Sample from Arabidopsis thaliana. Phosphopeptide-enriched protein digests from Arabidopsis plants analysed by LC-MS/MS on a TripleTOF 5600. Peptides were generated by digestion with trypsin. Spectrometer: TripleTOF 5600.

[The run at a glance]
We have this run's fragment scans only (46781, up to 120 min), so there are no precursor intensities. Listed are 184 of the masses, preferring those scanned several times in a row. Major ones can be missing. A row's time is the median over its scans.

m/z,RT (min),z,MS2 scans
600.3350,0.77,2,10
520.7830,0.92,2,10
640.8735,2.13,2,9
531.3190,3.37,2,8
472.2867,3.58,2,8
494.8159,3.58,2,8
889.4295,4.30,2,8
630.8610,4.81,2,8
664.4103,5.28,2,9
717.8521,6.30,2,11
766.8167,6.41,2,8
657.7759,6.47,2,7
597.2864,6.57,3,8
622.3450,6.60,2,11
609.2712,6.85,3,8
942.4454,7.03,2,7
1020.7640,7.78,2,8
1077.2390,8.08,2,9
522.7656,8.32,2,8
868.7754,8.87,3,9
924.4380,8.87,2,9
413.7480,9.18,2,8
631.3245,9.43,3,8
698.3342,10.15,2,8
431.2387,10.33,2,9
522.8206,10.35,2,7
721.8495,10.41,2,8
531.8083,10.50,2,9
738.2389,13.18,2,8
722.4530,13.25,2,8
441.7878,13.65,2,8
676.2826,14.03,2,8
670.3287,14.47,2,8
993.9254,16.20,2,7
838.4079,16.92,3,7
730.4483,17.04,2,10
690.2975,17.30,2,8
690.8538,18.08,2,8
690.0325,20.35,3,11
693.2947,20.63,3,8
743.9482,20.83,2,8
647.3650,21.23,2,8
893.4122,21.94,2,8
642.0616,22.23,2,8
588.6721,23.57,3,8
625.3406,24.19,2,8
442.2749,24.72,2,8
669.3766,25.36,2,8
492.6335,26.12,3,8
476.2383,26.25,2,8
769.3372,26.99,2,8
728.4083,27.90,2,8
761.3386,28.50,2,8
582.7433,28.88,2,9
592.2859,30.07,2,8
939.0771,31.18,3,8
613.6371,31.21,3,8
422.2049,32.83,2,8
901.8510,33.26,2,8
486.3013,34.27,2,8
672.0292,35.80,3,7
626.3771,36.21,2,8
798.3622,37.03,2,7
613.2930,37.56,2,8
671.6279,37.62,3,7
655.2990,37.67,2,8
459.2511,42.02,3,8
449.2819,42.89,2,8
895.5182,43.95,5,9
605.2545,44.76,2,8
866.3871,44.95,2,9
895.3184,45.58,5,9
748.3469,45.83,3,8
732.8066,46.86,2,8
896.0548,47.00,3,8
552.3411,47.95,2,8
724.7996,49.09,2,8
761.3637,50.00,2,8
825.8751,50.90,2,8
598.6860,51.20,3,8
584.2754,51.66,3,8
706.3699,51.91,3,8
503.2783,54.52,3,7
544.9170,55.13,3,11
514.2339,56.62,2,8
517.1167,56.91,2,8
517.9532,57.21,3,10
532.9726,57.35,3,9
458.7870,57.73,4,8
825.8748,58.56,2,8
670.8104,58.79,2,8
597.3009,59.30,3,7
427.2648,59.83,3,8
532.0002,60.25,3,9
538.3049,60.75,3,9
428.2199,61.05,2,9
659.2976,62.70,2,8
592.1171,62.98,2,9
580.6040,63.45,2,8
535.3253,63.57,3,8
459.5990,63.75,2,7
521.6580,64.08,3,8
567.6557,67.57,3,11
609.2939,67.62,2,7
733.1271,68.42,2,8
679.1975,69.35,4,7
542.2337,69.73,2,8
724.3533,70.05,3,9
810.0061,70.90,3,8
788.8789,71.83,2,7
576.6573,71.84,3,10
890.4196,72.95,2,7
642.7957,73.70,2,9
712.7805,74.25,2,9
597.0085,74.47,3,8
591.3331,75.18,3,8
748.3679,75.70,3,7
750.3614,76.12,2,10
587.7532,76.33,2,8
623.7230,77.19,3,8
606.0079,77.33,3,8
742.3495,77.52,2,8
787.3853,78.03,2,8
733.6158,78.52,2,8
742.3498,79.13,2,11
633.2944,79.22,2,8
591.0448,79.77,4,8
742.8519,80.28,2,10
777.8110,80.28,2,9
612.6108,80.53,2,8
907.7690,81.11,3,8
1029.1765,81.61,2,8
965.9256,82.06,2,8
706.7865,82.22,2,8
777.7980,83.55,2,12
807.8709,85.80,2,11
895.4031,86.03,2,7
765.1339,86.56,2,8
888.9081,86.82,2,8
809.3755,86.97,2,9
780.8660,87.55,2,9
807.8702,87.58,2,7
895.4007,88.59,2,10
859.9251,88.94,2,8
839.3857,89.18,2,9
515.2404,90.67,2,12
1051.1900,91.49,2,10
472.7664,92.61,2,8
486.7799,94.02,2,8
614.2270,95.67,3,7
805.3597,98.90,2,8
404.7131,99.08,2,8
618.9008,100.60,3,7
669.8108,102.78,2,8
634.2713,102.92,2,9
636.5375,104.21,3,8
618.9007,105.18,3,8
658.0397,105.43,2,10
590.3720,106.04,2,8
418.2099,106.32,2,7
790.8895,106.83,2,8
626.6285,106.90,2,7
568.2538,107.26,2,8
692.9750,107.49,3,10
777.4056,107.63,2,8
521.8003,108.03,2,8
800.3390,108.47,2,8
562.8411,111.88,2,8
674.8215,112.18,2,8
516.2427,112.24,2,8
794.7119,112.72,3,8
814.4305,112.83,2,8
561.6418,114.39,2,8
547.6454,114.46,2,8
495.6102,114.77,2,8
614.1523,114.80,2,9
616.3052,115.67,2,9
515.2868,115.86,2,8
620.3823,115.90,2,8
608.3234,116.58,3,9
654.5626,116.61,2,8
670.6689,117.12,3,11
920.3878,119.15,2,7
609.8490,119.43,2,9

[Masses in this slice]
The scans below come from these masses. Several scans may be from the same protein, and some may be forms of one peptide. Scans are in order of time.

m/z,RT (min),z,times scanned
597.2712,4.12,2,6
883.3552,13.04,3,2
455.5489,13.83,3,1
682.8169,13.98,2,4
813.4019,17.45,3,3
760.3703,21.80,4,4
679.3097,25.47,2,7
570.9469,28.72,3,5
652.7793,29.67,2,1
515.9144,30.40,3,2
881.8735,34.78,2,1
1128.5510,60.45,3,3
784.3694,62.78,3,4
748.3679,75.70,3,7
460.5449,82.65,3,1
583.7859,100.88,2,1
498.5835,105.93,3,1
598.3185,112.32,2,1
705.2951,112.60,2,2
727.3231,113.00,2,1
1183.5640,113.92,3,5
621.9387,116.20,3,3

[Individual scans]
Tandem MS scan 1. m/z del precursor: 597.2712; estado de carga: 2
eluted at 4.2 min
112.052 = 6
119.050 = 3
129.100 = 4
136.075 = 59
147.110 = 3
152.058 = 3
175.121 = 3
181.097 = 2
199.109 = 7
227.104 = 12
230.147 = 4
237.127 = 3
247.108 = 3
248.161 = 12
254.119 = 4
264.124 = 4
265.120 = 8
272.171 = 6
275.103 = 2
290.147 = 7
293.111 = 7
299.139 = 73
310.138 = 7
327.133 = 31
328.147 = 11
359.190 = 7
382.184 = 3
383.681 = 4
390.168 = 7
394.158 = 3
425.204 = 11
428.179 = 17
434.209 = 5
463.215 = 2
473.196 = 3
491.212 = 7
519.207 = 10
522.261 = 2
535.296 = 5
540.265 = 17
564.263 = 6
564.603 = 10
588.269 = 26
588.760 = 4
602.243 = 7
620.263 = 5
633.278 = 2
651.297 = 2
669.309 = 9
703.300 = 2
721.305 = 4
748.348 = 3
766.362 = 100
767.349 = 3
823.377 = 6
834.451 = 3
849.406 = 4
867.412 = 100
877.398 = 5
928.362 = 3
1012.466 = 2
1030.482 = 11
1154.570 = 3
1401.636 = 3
Peptide: YYTPEYETK
Probability: 99%
Next best: nothing close
From: Ribulose bisphosphate carboxylase large chain (rbcL, O03042)
Fragment ions: 147.110 = y1, 248.161 = y2, 540.265 = y4, 669.309 = y5, 766.362 = y6, 383.681 = y6²⁺, 867.412 = y7, 434.209 = y7²⁺, 1030.482 = y8, 327.133 = b2, 428.179 = b3, 230.147 = y2-H2O, 359.190 = y3-H2O, 522.261 = y4-H2O, 651.297 = y5-H2O, 748.348 = y6-H2O, 849.406 = y7-H2O, 425.204 = y7-H2O²⁺, 1012.466 = y8-H2O, 928.362 = b7-H2O, 299.139 = a2, 588.269 = prec-H2O²⁺, 588.760 = prec-NH3²⁺, 181.097 = int TP-H2O, 199.109 = int TP, 227.104 = int PE, 247.108 = int YT-H2O, 265.120 = int YT, 275.103 = int EY-H2O, 293.111 = int EY, 390.168 = int PEY, 394.158 = int YET, 491.212 = int YTPE, 519.207 = int PEYE, 136.075 = imm(Y)

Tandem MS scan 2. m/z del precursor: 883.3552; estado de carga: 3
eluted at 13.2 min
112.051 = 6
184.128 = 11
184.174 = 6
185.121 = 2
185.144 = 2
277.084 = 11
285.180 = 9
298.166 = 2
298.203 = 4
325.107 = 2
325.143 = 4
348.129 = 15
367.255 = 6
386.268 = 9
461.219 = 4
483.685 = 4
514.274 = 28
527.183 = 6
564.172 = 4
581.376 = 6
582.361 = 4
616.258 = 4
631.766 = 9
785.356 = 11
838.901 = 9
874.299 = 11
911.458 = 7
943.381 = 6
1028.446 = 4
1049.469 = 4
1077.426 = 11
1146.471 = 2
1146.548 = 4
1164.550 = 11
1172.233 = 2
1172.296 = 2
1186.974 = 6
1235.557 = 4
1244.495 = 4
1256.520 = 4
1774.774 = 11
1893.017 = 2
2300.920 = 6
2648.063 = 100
Peptide: M[+15.9949]EAM[+15.9949]SYEPETNAPSS[+79.9663]PYHPAGNR
Probability: 75%
Next best: M[+15.9949]EAM[+15.9949]SYEPETNAPS[+79.9663]SPYHPAGNR [15%]
The fragments leave the site open.
From: Phospholipase-like protein (PEARLI 4) family protein (At4g38550, A0A1P8B5D8)
Fragment ions, assuming the first: 514.274 = y5, 911.458 = y8, 631.766 = y11²⁺, 1774.774 = y16, 2300.920 = y20, 277.084 = b2, 348.129 = b3, 874.299 = b7, 1164.550 = y11-H3PO4, 838.901 = y16-H3PO4²⁺, 943.381 = y17-H2O²⁺, 1028.446 = y19-H3PO4²⁺, 564.172 = b5-H2O, 2648.063 = prec, 527.183 = int M[+15.9949]SYE

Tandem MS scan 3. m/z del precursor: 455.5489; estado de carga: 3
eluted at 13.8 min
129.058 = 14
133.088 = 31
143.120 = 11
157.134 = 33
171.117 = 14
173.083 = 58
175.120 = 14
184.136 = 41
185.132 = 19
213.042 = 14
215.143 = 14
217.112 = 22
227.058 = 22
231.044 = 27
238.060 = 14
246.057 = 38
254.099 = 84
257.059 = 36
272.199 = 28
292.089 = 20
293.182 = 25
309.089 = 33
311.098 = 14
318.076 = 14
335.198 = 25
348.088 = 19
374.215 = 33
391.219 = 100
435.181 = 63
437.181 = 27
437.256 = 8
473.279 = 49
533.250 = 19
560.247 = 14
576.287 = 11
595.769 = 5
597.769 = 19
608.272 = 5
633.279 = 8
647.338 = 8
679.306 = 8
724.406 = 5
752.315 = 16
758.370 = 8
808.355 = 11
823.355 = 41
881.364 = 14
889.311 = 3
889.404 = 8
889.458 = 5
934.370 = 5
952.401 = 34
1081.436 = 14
Peptide: VALEAC[+305.0682]VQAR
Probability: 90%
Next best: nothing close
From: Ribulose bisphosphate carboxylase large chain (rbcL, O03042)
Fragment ions: 175.120 = y1, 374.215 = y3, 473.279 = y4, 881.364 = y5, 952.401 = y6, 1081.436 = y7, 597.769 = y8²⁺, 633.279 = y9²⁺, 143.120 = a2

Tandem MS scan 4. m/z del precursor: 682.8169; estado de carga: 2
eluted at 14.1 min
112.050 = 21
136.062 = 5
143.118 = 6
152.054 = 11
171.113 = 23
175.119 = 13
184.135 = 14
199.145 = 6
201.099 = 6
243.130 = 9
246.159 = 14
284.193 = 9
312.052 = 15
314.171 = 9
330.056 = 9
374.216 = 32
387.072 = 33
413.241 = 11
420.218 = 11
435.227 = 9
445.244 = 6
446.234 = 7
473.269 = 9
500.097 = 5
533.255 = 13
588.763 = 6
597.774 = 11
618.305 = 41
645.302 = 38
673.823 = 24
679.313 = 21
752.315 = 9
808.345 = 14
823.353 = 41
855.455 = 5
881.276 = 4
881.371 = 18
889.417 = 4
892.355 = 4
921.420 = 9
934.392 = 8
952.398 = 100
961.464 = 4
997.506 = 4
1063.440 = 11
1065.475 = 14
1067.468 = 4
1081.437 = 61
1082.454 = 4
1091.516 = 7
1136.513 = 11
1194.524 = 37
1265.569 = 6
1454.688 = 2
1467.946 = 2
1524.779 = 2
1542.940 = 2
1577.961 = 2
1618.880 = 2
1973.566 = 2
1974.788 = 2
Same neutral mass as scan 3, at another charge and at about the same time. Recurring here: scan 3's y1, y3, y5, y6, y7 and y8²⁺.
Peptide: VALEAC[+305.0682]VQAR
Probability: 90%
Next best: nothing close
From: Ribulose bisphosphate carboxylase large chain (rbcL, O03042)
Fragment ions: 175.119 = y1, 246.159 = y2, 374.216 = y3, 881.371 = y5, 952.398 = y6, 1081.437 = y7, 1194.524 = y8, 597.774 = y8²⁺, 1265.569 = y9, 171.113 = b2, 284.193 = b3, 413.241 = b4, 892.355 = b6, 1063.440 = y7-H2O, 588.763 = y8-H2O²⁺, 143.118 = a2, 673.823 = prec-H2O²⁺, 314.171 = int ALE

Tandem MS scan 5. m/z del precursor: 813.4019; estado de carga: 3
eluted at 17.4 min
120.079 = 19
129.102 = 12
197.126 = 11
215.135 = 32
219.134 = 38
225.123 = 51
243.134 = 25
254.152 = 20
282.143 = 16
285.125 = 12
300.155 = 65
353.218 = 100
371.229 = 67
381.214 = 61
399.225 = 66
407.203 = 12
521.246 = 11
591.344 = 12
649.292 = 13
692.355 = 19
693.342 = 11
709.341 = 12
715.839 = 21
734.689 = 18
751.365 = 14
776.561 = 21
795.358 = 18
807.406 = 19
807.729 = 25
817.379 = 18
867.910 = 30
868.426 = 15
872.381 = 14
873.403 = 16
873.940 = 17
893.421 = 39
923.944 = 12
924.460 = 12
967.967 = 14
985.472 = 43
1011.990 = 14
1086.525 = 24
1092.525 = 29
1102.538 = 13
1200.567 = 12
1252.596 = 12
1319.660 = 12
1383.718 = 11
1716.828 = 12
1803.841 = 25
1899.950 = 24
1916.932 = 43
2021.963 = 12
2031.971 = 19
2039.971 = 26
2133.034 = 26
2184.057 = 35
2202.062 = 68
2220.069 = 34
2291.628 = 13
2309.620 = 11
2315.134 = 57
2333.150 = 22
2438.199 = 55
Peptide: ELGVPIVM[+15.9949]HDYLTGGFTANTSLS
Probability: 90%
Next best: nothing close
From: Ribulose bisphosphate carboxylase large chain (rbcL, O03042)
Fragment ions: 219.134 = y2, 693.342 = y7, 2039.971 = y19, 243.134 = b2, 300.155 = b3, 399.225 = b4, 692.355 = b12²⁺, 2031.971 = b19, 2133.034 = b20, 2220.069 = b21, 2333.150 = b22, 2021.963 = y19-H2O, 225.123 = b2-H2O, 282.143 = b3-H2O, 381.214 = b4-H2O, 1252.596 = b11-H2O, 2202.062 = b21-H2O, 2315.134 = b22-H2O, 371.229 = a4, 807.406 = prec-H2O³⁺, 807.729 = prec-NH3³⁺, 2438.199 = prec, 254.152 = int GVP, 120.079 = imm(F)

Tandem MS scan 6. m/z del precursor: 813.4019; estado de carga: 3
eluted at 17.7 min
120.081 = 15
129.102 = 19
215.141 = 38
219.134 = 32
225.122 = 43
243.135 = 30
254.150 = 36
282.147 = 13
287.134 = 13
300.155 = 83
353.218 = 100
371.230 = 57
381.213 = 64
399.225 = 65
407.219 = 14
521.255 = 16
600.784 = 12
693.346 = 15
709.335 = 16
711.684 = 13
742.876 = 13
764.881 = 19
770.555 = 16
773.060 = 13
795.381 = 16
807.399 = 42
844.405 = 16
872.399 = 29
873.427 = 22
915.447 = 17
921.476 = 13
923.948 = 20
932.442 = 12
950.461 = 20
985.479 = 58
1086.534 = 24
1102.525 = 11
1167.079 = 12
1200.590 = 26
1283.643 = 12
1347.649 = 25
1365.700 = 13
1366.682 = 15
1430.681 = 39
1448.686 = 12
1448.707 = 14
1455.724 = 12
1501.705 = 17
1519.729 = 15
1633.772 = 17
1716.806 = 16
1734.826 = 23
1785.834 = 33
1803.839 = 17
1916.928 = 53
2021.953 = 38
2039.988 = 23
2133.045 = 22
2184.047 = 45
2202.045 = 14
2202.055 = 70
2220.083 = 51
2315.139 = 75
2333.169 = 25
Same precursor as scan 5 and at about the same time. The peaks in common include that scan's b3, b4, b20, b21, b22, y2, y7 and y19.
Peptide: ELGVPIVM[+15.9949]HDYLTGGFTANTSLS
Probability: 98%
Next best: nothing close
From: Ribulose bisphosphate carboxylase large chain (rbcL, O03042)
Fragment ions: 219.134 = y2, 407.219 = y4, 521.255 = y5, 693.346 = y7, 2039.988 = y19, 243.135 = b2, 300.155 = b3, 399.225 = b4, 742.876 = b13²⁺, 873.427 = b16²⁺, 923.948 = b17²⁺, 2133.045 = b20, 2220.083 = b21, 2333.169 = b22, 1167.079 = b22²⁺, 2021.953 = y19-H2O, 225.122 = b2-H2O, 282.147 = b3-H2O, 381.213 = b4-H2O, 1365.700 = b12-H2O, 950.461 = b18-H2O²⁺, 2202.055 = b21-H2O, 2315.139 = b22-H2O, 215.141 = a2, 371.230 = a4, 807.399 = prec-H2O³⁺, 254.150 = int GVP, 287.134 = int TAN, 709.335 = int PIVM[+15.9949]HD, 120.081 = imm(F)

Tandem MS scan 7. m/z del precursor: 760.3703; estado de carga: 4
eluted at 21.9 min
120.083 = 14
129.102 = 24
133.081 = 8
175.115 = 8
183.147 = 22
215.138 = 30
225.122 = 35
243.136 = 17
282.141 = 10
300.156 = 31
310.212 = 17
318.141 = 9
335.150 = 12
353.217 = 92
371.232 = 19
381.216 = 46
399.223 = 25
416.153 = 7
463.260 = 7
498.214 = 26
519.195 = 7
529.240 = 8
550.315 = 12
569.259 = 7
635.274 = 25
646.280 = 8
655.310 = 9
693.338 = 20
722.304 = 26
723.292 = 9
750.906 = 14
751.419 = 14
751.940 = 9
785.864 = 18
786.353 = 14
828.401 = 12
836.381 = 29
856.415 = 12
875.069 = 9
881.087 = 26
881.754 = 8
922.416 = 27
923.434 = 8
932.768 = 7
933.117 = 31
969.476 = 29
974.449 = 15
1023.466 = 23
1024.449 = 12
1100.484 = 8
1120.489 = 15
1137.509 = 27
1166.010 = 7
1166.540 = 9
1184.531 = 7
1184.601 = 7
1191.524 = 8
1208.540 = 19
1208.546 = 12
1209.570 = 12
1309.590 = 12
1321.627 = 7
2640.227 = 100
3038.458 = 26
Against scan 5, the neutral mass is about 600.27 Da heavier. Shared peaks include scan 5's b2, b3 and b4. Shifted by that mass: scan 5's y19 to 2640.227 (y23 here).
Peptide: ELGVPIVMHDYLTGGFTANTSLSHYC[+57.0215]R
Probability: 99%
Next best: nothing close
From: Ribulose bisphosphate carboxylase large chain (rbcL, O03042)
Fragment ions: 335.150 = y2, 498.214 = y3, 635.274 = y4, 318.141 = y4²⁺, 722.304 = y5, 922.416 = y7, 1023.466 = y8, 1137.509 = y9, 569.259 = y9²⁺, 1208.546 = y10, 1309.590 = y11, 655.310 = y11²⁺, 785.864 = y14²⁺, 836.381 = y15²⁺, 974.449 = y17²⁺, 1100.484 = y19²⁺, 1166.010 = y20²⁺, 2640.227 = y23, 932.768 = y25³⁺, 243.136 = b2, 300.156 = b3, 399.223 = b4, 1120.489 = y9-NH3, 1191.524 = y10-NH3, 225.122 = b2-H2O, 282.141 = b3-H2O, 381.216 = b4-H2O, 856.415 = b16-H2O²⁺, 215.138 = a2, 3038.458 = prec, 310.212 = int VPI, 529.240 = int HDYL, 693.338 = int PIVMHD, 120.083 = imm(F)

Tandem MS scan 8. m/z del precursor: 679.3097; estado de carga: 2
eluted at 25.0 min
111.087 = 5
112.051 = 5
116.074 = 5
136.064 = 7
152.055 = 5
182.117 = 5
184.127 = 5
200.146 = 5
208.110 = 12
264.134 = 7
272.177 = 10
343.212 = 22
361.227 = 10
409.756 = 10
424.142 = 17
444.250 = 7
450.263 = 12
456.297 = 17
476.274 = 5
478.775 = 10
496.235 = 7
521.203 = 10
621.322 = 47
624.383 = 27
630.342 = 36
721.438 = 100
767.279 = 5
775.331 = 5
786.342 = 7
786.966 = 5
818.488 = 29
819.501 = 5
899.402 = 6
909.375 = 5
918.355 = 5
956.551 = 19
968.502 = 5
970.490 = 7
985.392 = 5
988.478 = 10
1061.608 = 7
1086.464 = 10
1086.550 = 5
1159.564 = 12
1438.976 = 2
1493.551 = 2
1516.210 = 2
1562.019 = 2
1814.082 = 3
Peptide: [-17.0265]-QSSSS[+79.9663]PPPALAPR
Probability: 70%
Next best: [-17.0265]-QSSS[+79.9663]SPPPALAPR [25%]
The fragments leave the site open.
From: Protein IQ-DOMAIN 2 (IQD2, Q93ZH7)
Fragment ions, assuming the first: 272.177 = y2, 343.212 = y3, 456.297 = y4, 624.383 = y6, 721.438 = y7, 361.227 = y7²⁺, 818.488 = y8, 409.756 = y8²⁺, 1159.564 = y11, 1086.464 = b11, 444.250 = y9-H3PO4²⁺, 988.478 = b11-H3PO4

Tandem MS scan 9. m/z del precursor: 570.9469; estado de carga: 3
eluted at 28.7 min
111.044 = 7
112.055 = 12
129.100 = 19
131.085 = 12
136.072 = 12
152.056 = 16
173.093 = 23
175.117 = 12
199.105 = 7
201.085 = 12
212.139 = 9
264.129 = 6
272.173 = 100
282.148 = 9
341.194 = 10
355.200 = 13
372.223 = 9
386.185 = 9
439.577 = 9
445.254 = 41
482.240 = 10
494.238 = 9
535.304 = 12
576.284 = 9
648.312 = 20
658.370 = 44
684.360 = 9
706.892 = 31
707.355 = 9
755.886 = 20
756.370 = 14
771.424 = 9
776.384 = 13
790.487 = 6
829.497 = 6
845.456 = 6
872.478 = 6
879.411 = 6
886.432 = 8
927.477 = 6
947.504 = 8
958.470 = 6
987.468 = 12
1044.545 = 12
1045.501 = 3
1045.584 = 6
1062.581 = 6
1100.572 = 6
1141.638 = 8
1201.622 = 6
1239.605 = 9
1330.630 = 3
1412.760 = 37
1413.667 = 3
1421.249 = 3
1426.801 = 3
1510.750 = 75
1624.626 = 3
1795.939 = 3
Peptide: AEPPTLDTPRPPS[+79.9663]PR
Probability: 99%
Next best: nothing close
From: Protein IQ-DOMAIN 14 (IQD14, Q8LPG9)
Fragment ions: 175.117 = y1, 272.173 = y2, 886.432 = y7, 987.468 = y8, 494.238 = y8²⁺, 1413.667 = y12, 707.355 = y12²⁺, 1510.750 = y13, 755.886 = y13²⁺, 201.085 = b2, 341.194 = y3-H3PO4, 535.304 = y5-H3PO4, 386.185 = y6-H2O²⁺, 445.254 = y8-H3PO4²⁺, 658.370 = y12-H3PO4²⁺, 1412.760 = y13-H3PO4, 706.892 = y13-H3PO4²⁺, 173.093 = a2

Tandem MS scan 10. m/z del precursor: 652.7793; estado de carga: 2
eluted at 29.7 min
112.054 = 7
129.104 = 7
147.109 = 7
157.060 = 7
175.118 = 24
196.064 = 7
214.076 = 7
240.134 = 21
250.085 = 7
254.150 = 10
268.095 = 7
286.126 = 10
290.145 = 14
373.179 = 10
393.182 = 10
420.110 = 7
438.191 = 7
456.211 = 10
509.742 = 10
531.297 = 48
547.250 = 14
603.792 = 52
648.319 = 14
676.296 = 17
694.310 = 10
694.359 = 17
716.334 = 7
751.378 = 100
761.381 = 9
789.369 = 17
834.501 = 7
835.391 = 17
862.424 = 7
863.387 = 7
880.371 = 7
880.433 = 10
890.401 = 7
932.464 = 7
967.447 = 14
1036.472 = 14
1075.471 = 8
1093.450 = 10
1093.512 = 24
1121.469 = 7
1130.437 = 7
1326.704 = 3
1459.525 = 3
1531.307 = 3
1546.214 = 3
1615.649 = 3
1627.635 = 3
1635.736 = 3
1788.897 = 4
Peptide: LGS[+79.9663]SEGYLQDR
Probability: 99%
Next best: nothing close
From: RNA recognition motif (RRM)-containing protein (ATSPEN2, F4JRD9)
Fragment ions: 175.118 = y1, 290.145 = y2, 531.297 = y4, 694.359 = y5, 751.378 = y6, 880.433 = y7, 967.447 = y8, 1130.437 = b10, 863.387 = y7-NH3, 1036.472 = y9-H3PO4, 1093.512 = y10-H3PO4, 547.250 = y10-H3PO4²⁺, 240.134 = b3-H3PO4, 456.211 = b5-H3PO4, 676.296 = b7-H3PO4, 789.369 = b8-H3PO4, 603.792 = prec-H3PO4²⁺

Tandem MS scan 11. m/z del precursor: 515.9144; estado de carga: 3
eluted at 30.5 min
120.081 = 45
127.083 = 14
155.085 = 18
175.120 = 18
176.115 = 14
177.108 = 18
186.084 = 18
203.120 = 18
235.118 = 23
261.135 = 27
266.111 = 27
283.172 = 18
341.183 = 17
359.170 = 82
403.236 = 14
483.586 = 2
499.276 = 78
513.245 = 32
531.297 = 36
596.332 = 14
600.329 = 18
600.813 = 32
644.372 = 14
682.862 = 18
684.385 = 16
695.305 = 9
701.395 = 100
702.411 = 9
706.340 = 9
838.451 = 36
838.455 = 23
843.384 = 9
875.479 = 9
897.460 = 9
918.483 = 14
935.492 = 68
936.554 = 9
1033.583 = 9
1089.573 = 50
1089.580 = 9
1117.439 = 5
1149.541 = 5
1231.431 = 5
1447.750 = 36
Peptide: T[+79.9663]FQGPPHGIQVER
Probability: 99%
Next best: nothing close
From: Ribulose bisphosphate carboxylase large chain (rbcL, O03042)
Fragment ions: 175.120 = y1, 403.236 = y3, 531.297 = y4, 644.372 = y5, 701.395 = y6, 838.455 = y7, 935.492 = y8, 1089.580 = y10, 682.862 = y12²⁺, 918.483 = y8-NH3, 600.329 = y11-H2O²⁺, 600.813 = y11-NH3²⁺, 359.170 = b3-H3PO4, 513.245 = b5-H3PO4, 235.118 = int PH, 120.081 = imm(F)

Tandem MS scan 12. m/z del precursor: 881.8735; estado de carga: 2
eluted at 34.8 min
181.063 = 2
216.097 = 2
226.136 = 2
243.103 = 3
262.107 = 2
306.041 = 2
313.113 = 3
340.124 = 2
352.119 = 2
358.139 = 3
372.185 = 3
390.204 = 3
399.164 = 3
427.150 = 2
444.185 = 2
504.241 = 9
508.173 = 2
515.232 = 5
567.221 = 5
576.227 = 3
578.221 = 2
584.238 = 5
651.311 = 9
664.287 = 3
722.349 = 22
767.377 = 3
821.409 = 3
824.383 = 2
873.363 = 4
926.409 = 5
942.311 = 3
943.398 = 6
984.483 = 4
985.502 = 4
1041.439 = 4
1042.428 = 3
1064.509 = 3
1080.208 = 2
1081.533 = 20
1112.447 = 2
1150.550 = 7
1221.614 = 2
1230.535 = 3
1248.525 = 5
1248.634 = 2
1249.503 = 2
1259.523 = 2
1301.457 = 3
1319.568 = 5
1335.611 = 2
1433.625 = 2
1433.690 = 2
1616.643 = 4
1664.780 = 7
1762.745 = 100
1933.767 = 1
Peptide: SQNNAS[+79.9663]PYVAFNQDK
Probability: 99%
Next best: nothing close
From: Zinc finger BED domain-containing protein DAYSLEEPER (HAT, Q9M2N5)
Fragment ions: 390.204 = y3, 504.241 = y4, 651.311 = y5, 722.349 = y6, 821.409 = y7, 984.483 = y8, 1081.533 = y9, 1248.525 = y10, 1319.568 = y11, 1433.625 = y12, 216.097 = b2, 444.185 = b4, 1112.447 = b10, 1259.523 = b11, 1616.643 = b14, 372.185 = y3-H2O, 1064.509 = y9-NH3, 1150.550 = y10-H3PO4, 1230.535 = y10-H2O, 313.113 = b3-NH3, 584.238 = b6-H3PO4, 873.363 = prec-NH3²⁺, 1762.745 = prec, 358.139 = int NQD

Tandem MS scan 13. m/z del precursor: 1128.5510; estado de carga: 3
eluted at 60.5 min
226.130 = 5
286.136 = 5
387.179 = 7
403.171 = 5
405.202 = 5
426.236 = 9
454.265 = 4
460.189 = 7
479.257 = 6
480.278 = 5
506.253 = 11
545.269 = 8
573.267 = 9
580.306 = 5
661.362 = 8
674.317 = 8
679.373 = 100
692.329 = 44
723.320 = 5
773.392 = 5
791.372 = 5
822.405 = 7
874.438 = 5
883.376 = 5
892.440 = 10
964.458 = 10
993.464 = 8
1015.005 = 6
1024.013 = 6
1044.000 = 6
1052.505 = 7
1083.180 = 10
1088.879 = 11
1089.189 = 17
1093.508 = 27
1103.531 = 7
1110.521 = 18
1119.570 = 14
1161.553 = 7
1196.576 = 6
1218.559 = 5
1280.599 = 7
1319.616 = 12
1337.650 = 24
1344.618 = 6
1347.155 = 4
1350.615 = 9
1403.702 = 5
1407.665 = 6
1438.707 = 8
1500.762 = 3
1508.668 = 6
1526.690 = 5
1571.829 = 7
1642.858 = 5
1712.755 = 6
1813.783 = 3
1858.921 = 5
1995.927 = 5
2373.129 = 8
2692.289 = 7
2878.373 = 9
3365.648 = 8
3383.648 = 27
Peptide: VTPQPGVPPEEAGAAVAAESSTGTWTTVWTDGLT
Probability: 90%
Next best: nothing close
From: Ribulose bisphosphate carboxylase large chain (rbcL, O03042)
Fragment ions: 405.202 = y4, 506.253 = y5, 692.329 = y6, 892.440 = y8, 1280.599 = y11, 1337.650 = y12, 1438.707 = y13, 426.236 = b4, 580.306 = b6, 679.373 = b7, 1500.762 = b16, 1571.829 = b17, 1642.858 = b18, 1858.921 = b20, 2692.289 = b28, 2878.373 = b29, 674.317 = y6-H2O, 773.392 = y7-H2O, 874.438 = y8-H2O, 1161.553 = y10-H2O, 1319.616 = y12-H2O, 661.362 = b7-H2O, 2373.129 = b25-H2O, 3383.648 = prec

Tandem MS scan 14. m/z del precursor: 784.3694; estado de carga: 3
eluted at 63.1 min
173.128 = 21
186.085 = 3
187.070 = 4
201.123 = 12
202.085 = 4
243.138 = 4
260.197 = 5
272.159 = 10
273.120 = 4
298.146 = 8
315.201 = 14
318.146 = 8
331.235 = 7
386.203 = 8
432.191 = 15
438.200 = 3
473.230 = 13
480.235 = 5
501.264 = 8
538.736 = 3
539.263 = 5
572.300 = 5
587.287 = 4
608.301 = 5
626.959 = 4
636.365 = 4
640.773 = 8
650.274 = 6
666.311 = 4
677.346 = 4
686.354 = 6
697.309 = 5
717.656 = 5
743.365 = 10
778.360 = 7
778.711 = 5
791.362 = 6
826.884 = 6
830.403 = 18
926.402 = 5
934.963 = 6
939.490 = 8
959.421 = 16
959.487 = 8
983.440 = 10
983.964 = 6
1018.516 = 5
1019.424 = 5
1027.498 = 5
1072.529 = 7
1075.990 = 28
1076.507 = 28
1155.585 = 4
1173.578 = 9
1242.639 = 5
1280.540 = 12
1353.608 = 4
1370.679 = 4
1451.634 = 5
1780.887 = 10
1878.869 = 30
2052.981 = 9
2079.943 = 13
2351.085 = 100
Peptide: TVANSPEALQS[+79.9663]PHSSESAFALK
Probability: 98%
Next best: nothing close
From: DUF3700 domain-containing protein (At5g43830, A0A178U6D3)
Fragment ions: 260.197 = y2, 331.235 = y3, 636.365 = y6, 939.490 = y9, 1173.578 = y11, 587.287 = y11²⁺, 791.362 = y14²⁺, 826.884 = y15²⁺, 1878.869 = y17, 983.440 = y18²⁺, 2079.943 = y19, 1075.990 = y20²⁺, 717.656 = y20³⁺, 201.123 = b2, 272.159 = b3, 386.203 = b4, 473.230 = b5, 1155.585 = y11-H2O, 1370.679 = y13-H3PO4, 1451.634 = y13-NH3, 1780.887 = y17-H3PO4, 2052.981 = y20-H3PO4, 173.128 = a2, 778.360 = prec-H2O³⁺, 2351.085 = prec, 273.120 = int ANS

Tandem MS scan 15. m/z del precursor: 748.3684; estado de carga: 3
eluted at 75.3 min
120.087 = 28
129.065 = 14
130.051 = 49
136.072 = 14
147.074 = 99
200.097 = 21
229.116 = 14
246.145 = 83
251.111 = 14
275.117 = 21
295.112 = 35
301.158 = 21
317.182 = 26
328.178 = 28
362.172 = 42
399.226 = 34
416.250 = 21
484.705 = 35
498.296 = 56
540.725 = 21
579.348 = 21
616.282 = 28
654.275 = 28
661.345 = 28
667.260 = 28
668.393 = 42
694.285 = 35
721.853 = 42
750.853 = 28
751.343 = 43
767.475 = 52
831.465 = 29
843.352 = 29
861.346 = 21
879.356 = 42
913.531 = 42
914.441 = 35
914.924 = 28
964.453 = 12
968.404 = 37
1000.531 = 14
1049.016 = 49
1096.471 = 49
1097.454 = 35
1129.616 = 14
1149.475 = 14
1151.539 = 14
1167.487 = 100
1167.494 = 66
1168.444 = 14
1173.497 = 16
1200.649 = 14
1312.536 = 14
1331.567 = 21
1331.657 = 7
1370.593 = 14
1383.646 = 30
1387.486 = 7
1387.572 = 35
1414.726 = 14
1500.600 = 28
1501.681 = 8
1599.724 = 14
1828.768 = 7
Peptide: DVFM[+15.9949]SATEAQAYGIVDLVAVQ
Probability: 99%
Next best: nothing close
From: Chloroplastic ATP-dependent Clp protease proteolytic subunit 1 (clpP1, P56772)
Fragment ions: 147.074 = y1, 246.145 = y2, 317.182 = y3, 416.250 = y4, 913.531 = y9, 362.172 = b3, 968.404 = b9, 1096.471 = b10, 1167.494 = b11, 1387.572 = b13, 1599.724 = b15, 129.065 = y1-H2O, 130.051 = y1-NH3, 229.116 = y2-NH3, 399.226 = y4-NH3, 1129.616 = y11-H2O, 879.356 = b8-H2O, 1149.475 = b11-H2O, 1312.536 = b12-H2O

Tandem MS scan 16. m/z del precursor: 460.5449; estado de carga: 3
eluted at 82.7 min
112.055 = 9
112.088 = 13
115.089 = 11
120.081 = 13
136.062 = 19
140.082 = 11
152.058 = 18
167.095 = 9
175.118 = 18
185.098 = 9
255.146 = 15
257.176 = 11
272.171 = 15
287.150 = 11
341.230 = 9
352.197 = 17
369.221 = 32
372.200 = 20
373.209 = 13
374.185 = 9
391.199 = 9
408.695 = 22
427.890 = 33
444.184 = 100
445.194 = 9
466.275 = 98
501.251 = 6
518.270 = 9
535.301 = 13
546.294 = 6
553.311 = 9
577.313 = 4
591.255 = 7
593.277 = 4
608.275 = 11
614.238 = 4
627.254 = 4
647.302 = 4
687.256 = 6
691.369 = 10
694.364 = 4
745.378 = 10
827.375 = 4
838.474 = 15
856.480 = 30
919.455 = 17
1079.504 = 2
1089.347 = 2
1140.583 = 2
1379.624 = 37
Peptide: GRDDFRS[+79.9663]PPPR
Probability: 99%
Next best: nothing close
From: Putative clathrin assembly protein At2g25430 (At2g25430, Q8LF20)
Fragment ions: 175.118 = y1, 272.171 = y2, 369.221 = y3, 466.275 = y4, 444.184 = b4, 591.255 = b5, 374.185 = b6²⁺, 255.146 = y2-NH3, 352.197 = y3-NH3, 535.301 = y5-H3PO4, 838.474 = y7-H3PO4, 408.695 = b7-H3PO4²⁺, 427.890 = prec-H3PO4³⁺, 1379.624 = prec, 112.088 = imm(R-NH3), 120.081 = imm(F)

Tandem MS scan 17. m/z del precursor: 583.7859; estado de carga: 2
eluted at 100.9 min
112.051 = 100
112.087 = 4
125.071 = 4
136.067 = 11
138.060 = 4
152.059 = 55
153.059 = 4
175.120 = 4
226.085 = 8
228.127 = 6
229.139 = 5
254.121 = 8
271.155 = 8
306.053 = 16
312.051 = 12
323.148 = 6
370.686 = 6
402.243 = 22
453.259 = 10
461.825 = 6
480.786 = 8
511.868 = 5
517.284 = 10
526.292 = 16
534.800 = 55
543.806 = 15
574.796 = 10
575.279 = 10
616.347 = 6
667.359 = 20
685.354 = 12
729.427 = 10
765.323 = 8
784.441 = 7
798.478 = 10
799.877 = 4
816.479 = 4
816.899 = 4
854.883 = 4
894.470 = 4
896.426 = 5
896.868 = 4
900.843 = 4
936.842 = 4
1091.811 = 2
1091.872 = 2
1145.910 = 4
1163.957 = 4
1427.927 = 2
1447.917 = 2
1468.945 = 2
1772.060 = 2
Peptide: NRS[+79.9663]LVDVQR
Probability: 99%
Next best: nothing close
From: Probable serine/threonine-protein kinase WNK4 (WNK4, Q9LVL5)
Fragment ions: 175.120 = y1, 402.243 = y3, 616.347 = y5, 729.427 = y6, 896.426 = y7, 271.155 = b2, 765.323 = b6, 254.121 = b2-NH3, 453.259 = b4-H3PO4, 667.359 = b6-H3PO4, 894.470 = b8-H3PO4, 534.800 = prec-H3PO4²⁺, 575.279 = prec-NH3²⁺, 112.087 = imm(R-NH3)

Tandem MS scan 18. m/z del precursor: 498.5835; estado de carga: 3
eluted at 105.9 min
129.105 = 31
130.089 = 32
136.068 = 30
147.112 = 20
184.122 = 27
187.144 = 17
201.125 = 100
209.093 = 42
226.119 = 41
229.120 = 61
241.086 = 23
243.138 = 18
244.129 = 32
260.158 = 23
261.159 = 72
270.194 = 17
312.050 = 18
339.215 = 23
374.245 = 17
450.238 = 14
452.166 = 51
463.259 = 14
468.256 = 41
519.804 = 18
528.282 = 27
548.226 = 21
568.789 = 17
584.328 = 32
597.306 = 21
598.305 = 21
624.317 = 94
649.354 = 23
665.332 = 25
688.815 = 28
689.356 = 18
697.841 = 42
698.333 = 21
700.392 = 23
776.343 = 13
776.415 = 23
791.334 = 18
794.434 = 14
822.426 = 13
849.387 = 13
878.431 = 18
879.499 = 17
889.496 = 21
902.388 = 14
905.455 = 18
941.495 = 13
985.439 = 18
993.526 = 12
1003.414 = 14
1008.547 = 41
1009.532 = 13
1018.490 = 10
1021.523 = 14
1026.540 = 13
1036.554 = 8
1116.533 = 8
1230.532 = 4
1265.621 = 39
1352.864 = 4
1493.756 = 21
Peptide: VEEIRS[+79.9663]PQTINK
Probability: 95%
Next best: nothing close
From: Chorismate synthase (CBE1, Q56YR0)
Fragment ions: 147.112 = y1, 261.159 = y2, 374.245 = y3, 700.392 = y6, 568.789 = y9²⁺, 1265.621 = y10, 697.841 = y11²⁺, 229.120 = b2, 244.129 = y2-NH3, 849.387 = y7-H2O, 463.259 = y8-H3PO4²⁺, 519.804 = y9-H3PO4²⁺, 584.328 = y10-H3PO4²⁺, 624.317 = y10-H2O²⁺, 776.343 = b6-H2O, 201.125 = a2, 528.282 = int EEIR

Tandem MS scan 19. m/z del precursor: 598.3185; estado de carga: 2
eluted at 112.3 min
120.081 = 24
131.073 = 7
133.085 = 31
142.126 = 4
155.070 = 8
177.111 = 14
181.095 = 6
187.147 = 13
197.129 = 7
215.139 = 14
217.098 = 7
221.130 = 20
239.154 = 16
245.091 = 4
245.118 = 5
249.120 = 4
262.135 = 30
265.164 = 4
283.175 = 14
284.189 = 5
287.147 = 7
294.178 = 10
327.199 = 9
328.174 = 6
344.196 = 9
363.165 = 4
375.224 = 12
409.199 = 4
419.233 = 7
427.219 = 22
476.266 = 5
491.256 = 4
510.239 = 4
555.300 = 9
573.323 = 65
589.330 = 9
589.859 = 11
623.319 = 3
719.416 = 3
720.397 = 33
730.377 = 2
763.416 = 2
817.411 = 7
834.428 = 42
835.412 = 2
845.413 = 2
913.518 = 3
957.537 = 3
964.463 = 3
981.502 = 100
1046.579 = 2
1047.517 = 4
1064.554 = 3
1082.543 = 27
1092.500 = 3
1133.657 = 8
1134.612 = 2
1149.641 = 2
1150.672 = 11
Peptide: ITFNFPTIDK
Probability: 99%
Next best: nothing close
From: Ribulose bisphosphate carboxylase large chain (rbcL, O03042)
Fragment ions: 262.135 = y2, 375.224 = y3, 476.266 = y4, 573.323 = y5, 720.397 = y6, 834.428 = y7, 981.502 = y8, 491.256 = y8²⁺, 1082.543 = y9, 215.139 = b2, 623.319 = b5, 245.118 = y2-NH3, 817.411 = y7-NH3, 964.463 = y8-NH3, 1064.554 = y9-H2O, 197.129 = b2-H2O, 344.196 = b3-H2O, 187.147 = a2, 221.130 = int TF-CO, 249.120 = int TF, 363.165 = int TFN, 427.219 = int PTID, 120.081 = imm(F)

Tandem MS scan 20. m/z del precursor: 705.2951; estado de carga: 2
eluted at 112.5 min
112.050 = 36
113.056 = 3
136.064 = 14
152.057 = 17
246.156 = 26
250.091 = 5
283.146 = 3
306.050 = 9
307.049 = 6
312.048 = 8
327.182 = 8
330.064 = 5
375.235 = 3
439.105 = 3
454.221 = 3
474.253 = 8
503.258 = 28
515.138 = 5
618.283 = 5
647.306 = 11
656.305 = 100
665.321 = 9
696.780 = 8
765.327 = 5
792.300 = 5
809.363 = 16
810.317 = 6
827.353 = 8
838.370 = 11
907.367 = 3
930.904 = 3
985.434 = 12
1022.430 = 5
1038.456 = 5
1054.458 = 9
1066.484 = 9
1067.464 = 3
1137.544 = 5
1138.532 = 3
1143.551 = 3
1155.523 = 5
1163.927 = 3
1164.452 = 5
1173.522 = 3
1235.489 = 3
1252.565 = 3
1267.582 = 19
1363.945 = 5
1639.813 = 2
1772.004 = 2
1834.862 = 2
Peptide: RTS[+79.9663]FGYDQEAR
Probability: 95%
Next best: RT[+79.9663]SFGYDQEAR [5%]
The fragments leave the site open.
From: Protein IQ-DOMAIN 32 (IQD32, Q9FXI5)
Fragment ions, assuming the first: 246.156 = y2, 503.258 = y4, 618.283 = y5, 838.370 = y7, 985.434 = y8, 792.300 = b6, 1164.452 = b9, 1235.489 = b10, 1054.458 = y9-H3PO4, 1155.523 = y10-H3PO4, 327.182 = b3-H3PO4, 474.253 = b4-H3PO4, 809.363 = b7-H3PO4, 656.305 = prec-H3PO4²⁺, 696.780 = prec-NH3²⁺

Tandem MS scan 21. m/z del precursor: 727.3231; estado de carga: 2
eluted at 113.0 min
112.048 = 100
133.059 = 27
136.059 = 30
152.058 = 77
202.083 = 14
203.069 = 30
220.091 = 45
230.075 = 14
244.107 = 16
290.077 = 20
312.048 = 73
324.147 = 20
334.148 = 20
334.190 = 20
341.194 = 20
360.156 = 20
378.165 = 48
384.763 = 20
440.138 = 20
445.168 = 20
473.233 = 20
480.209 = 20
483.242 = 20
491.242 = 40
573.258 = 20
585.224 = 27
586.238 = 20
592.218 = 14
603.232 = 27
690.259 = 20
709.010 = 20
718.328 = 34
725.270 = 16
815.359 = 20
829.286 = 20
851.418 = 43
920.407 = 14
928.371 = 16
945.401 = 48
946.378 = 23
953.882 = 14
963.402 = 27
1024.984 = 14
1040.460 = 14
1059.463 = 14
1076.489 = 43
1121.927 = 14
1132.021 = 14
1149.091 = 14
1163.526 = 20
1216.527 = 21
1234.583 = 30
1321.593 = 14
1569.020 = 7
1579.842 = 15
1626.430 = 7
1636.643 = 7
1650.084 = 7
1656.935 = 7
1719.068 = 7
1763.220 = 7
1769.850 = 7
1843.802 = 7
Peptide: NSDQSASSSVLSASN
Probability: 99%
Next best: nothing close
From: AT3g23700/MYM9_3 (SRRP1, Q9LK47)
Fragment ions: 133.059 = y1, 220.091 = y2, 378.165 = y4, 491.242 = y5, 851.418 = y9, 202.083 = b2, 445.168 = b4, 603.232 = b6, 690.259 = b7, 963.402 = b10, 1076.489 = b11, 1163.526 = b12, 1321.593 = b14, 203.069 = y2-NH3, 360.156 = y4-H2O, 473.233 = y5-H2O, 585.224 = b6-H2O, 945.401 = b10-H2O, 946.378 = b10-NH3, 1059.463 = b11-NH3, 1216.527 = b13-H2O, 718.328 = prec-H2O²⁺

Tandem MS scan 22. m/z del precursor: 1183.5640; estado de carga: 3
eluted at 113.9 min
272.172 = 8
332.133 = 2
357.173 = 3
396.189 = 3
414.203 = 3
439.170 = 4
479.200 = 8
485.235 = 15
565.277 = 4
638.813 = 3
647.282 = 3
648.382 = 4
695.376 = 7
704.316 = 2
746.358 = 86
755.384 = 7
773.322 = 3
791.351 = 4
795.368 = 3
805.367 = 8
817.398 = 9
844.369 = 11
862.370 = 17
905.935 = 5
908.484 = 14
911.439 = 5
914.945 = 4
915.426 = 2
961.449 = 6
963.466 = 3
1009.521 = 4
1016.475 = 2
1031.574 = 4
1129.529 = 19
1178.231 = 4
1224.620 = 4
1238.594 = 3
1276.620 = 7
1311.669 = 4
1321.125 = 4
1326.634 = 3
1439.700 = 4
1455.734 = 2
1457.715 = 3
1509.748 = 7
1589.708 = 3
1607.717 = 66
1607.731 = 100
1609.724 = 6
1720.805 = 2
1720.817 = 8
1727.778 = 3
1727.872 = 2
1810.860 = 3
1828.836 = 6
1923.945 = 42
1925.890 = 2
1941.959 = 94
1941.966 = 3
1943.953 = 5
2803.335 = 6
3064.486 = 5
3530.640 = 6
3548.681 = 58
Peptide: DAVAGAPINVTGSASGSNSATIPSM[+15.9949]FPAGSAPPLS[+79.9663]PR
Probability: 99%
Next best: nothing close
From: Serine/threonine protein phosphatase 2A regulatory subunit B''beta (B''BETA, Q5QIT3) (or a close relative)
Fragment ions: 272.172 = y2, 439.170 = y3, 746.358 = y6, 817.398 = y7, 961.449 = y9, 1129.529 = y11, 565.277 = y11²⁺, 1276.620 = y12, 638.813 = y12²⁺, 1607.731 = y15, 1720.817 = y16, 911.439 = y17²⁺, 1321.125 = y27²⁺, 3064.486 = y31, 357.173 = b4, 414.203 = b5, 485.235 = b6, 695.376 = b8, 908.484 = b10, 1009.521 = b11, 1224.620 = b14, 1311.669 = b15, 1455.734 = b17, 1828.836 = b21, 1941.959 = b22, 2803.335 = b31, 648.382 = y6-H3PO4, 1031.574 = y11-H3PO4, 1509.748 = y15-H3PO4, 1589.708 = y15-H2O, 755.384 = y15-H3PO4²⁺, 795.368 = y15-H2O²⁺, 396.189 = b5-H2O, 1810.860 = b21-H2O, 1923.945 = b22-H2O, 3548.681 = prec, 479.200 = int PSM[+15.9949]F, 647.282 = int PSM[+15.9949]FPA

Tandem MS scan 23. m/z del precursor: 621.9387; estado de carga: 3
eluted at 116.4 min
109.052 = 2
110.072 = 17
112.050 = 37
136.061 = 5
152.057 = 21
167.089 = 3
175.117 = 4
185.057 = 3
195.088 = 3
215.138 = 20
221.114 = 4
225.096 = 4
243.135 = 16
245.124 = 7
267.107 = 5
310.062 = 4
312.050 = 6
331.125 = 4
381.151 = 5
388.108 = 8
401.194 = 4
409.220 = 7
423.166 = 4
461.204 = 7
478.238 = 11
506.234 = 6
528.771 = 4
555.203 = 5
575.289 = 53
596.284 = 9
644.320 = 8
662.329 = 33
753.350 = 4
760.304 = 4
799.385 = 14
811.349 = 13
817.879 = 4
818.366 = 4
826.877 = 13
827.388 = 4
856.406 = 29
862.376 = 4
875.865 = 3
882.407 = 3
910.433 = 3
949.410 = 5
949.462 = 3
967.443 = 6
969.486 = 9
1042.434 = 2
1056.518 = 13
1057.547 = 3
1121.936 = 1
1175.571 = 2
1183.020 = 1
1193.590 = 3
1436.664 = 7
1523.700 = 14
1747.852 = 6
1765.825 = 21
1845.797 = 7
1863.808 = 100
Peptide: LESNEHSLGHSPS[+79.9663]FSR
Probability: 95%
Next best: nothing close
From: Protein METABOLIC NETWORK MODULATOR 1 (MNM1, Q8L7T9)
Fragment ions: 175.117 = y1, 409.220 = y3, 760.304 = y6, 811.349 = y14²⁺, 875.865 = y15²⁺, 243.135 = b2, 910.433 = b8, 967.443 = b9, 596.284 = b11²⁺, 245.124 = y2-NH3, 478.238 = y4-H3PO4, 575.289 = y5-H3PO4, 662.329 = y6-H3PO4, 799.385 = y7-H3PO4, 856.406 = y8-H3PO4, 969.486 = y9-H3PO4, 1056.518 = y10-H3PO4, 528.771 = y10-H3PO4²⁺, 1193.590 = y11-H3PO4, 1436.664 = y13-H3PO4, 1523.700 = y14-H3PO4, 826.877 = y15-H3PO4²⁺, 215.138 = a2, 1863.808 = prec, 195.088 = int GH, 267.107 = int EH, 331.125 = int ESN, 381.151 = int NEH, 110.072 = imm(H)

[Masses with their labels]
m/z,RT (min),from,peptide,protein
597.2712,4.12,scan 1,YYTPEYETK,rbcL
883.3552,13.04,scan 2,M[+15.9949]EAM[+15.9949]SYEPETNAPSS[+79.9663]PYHPAGNR (site uncertain),Phospholipase-like protein (PEARLI 4) family protein (A0A1P8B5D8)
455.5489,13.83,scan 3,VALEAC[+305.0682]VQAR,rbcL
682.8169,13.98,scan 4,VALEAC[+305.0682]VQAR,rbcL
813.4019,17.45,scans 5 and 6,ELGVPIVM[+15.9949]HDYLTGGFTANTSLS,rbcL
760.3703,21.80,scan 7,ELGVPIVMHDYLTGGFTANTSLSHYC[+57.0215]R,rbcL
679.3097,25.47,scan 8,[-17.0265]-QSSSS[+79.9663]PPPALAPR (site uncertain),IQD2
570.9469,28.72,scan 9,AEPPTLDTPRPPS[+79.9663]PR,IQD14
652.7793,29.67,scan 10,LGS[+79.9663]SEGYLQDR,ATSPEN2
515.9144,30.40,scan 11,T[+79.9663]FQGPPHGIQVER,rbcL
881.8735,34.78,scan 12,SQNNAS[+79.9663]PYVAFNQDK,HAT
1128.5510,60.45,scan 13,VTPQPGVPPEEAGAAVAAESSTGTWTTVWTDGLT,rbcL
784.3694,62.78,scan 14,TVANSPEALQS[+79.9663]PHSSESAFALK,DUF3700 domain-containing protein (A0A178U6D3)
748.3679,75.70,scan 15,DVFM[+15.9949]SATEAQAYGIVDLVAVQ,clpP1
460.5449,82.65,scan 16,GRDDFRS[+79.9663]PPPR,At2g25430
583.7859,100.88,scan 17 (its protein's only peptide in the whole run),NRS[+79.9663]LVDVQR,WNK4 (rests on one peptide)
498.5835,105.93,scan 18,VEEIRS[+79.9663]PQTINK,CBE1
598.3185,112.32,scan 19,ITFNFPTIDK,rbcL
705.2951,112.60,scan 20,RTS[+79.9663]FGYDQEAR (site uncertain),IQD32
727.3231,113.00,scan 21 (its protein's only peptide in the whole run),NSDQSASSSVLSASN,SRRP1 (rests on one peptide)
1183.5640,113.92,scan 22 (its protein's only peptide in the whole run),DAVAGAPINVTGSASGSNSATIPSM[+15.9949]FPAGSAPPLS[+79.9663]PR,B''BETA (or a close relative) (rests on one peptide)
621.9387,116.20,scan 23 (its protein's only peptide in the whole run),LESNEHSLGHSPS[+79.9663]FSR,MNM1 (rests on one peptide)

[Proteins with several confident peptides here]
- Scans 1, 3, 4, 5, 6, 7, 11, 13 and 19: 7 peptides of Ribulose bisphosphate carboxylase large chain (rbcL, O03042). These scans cover residues 24-32, 42-75, 147-159, 259-285, 422-431 and 465-474 of its 479 residues.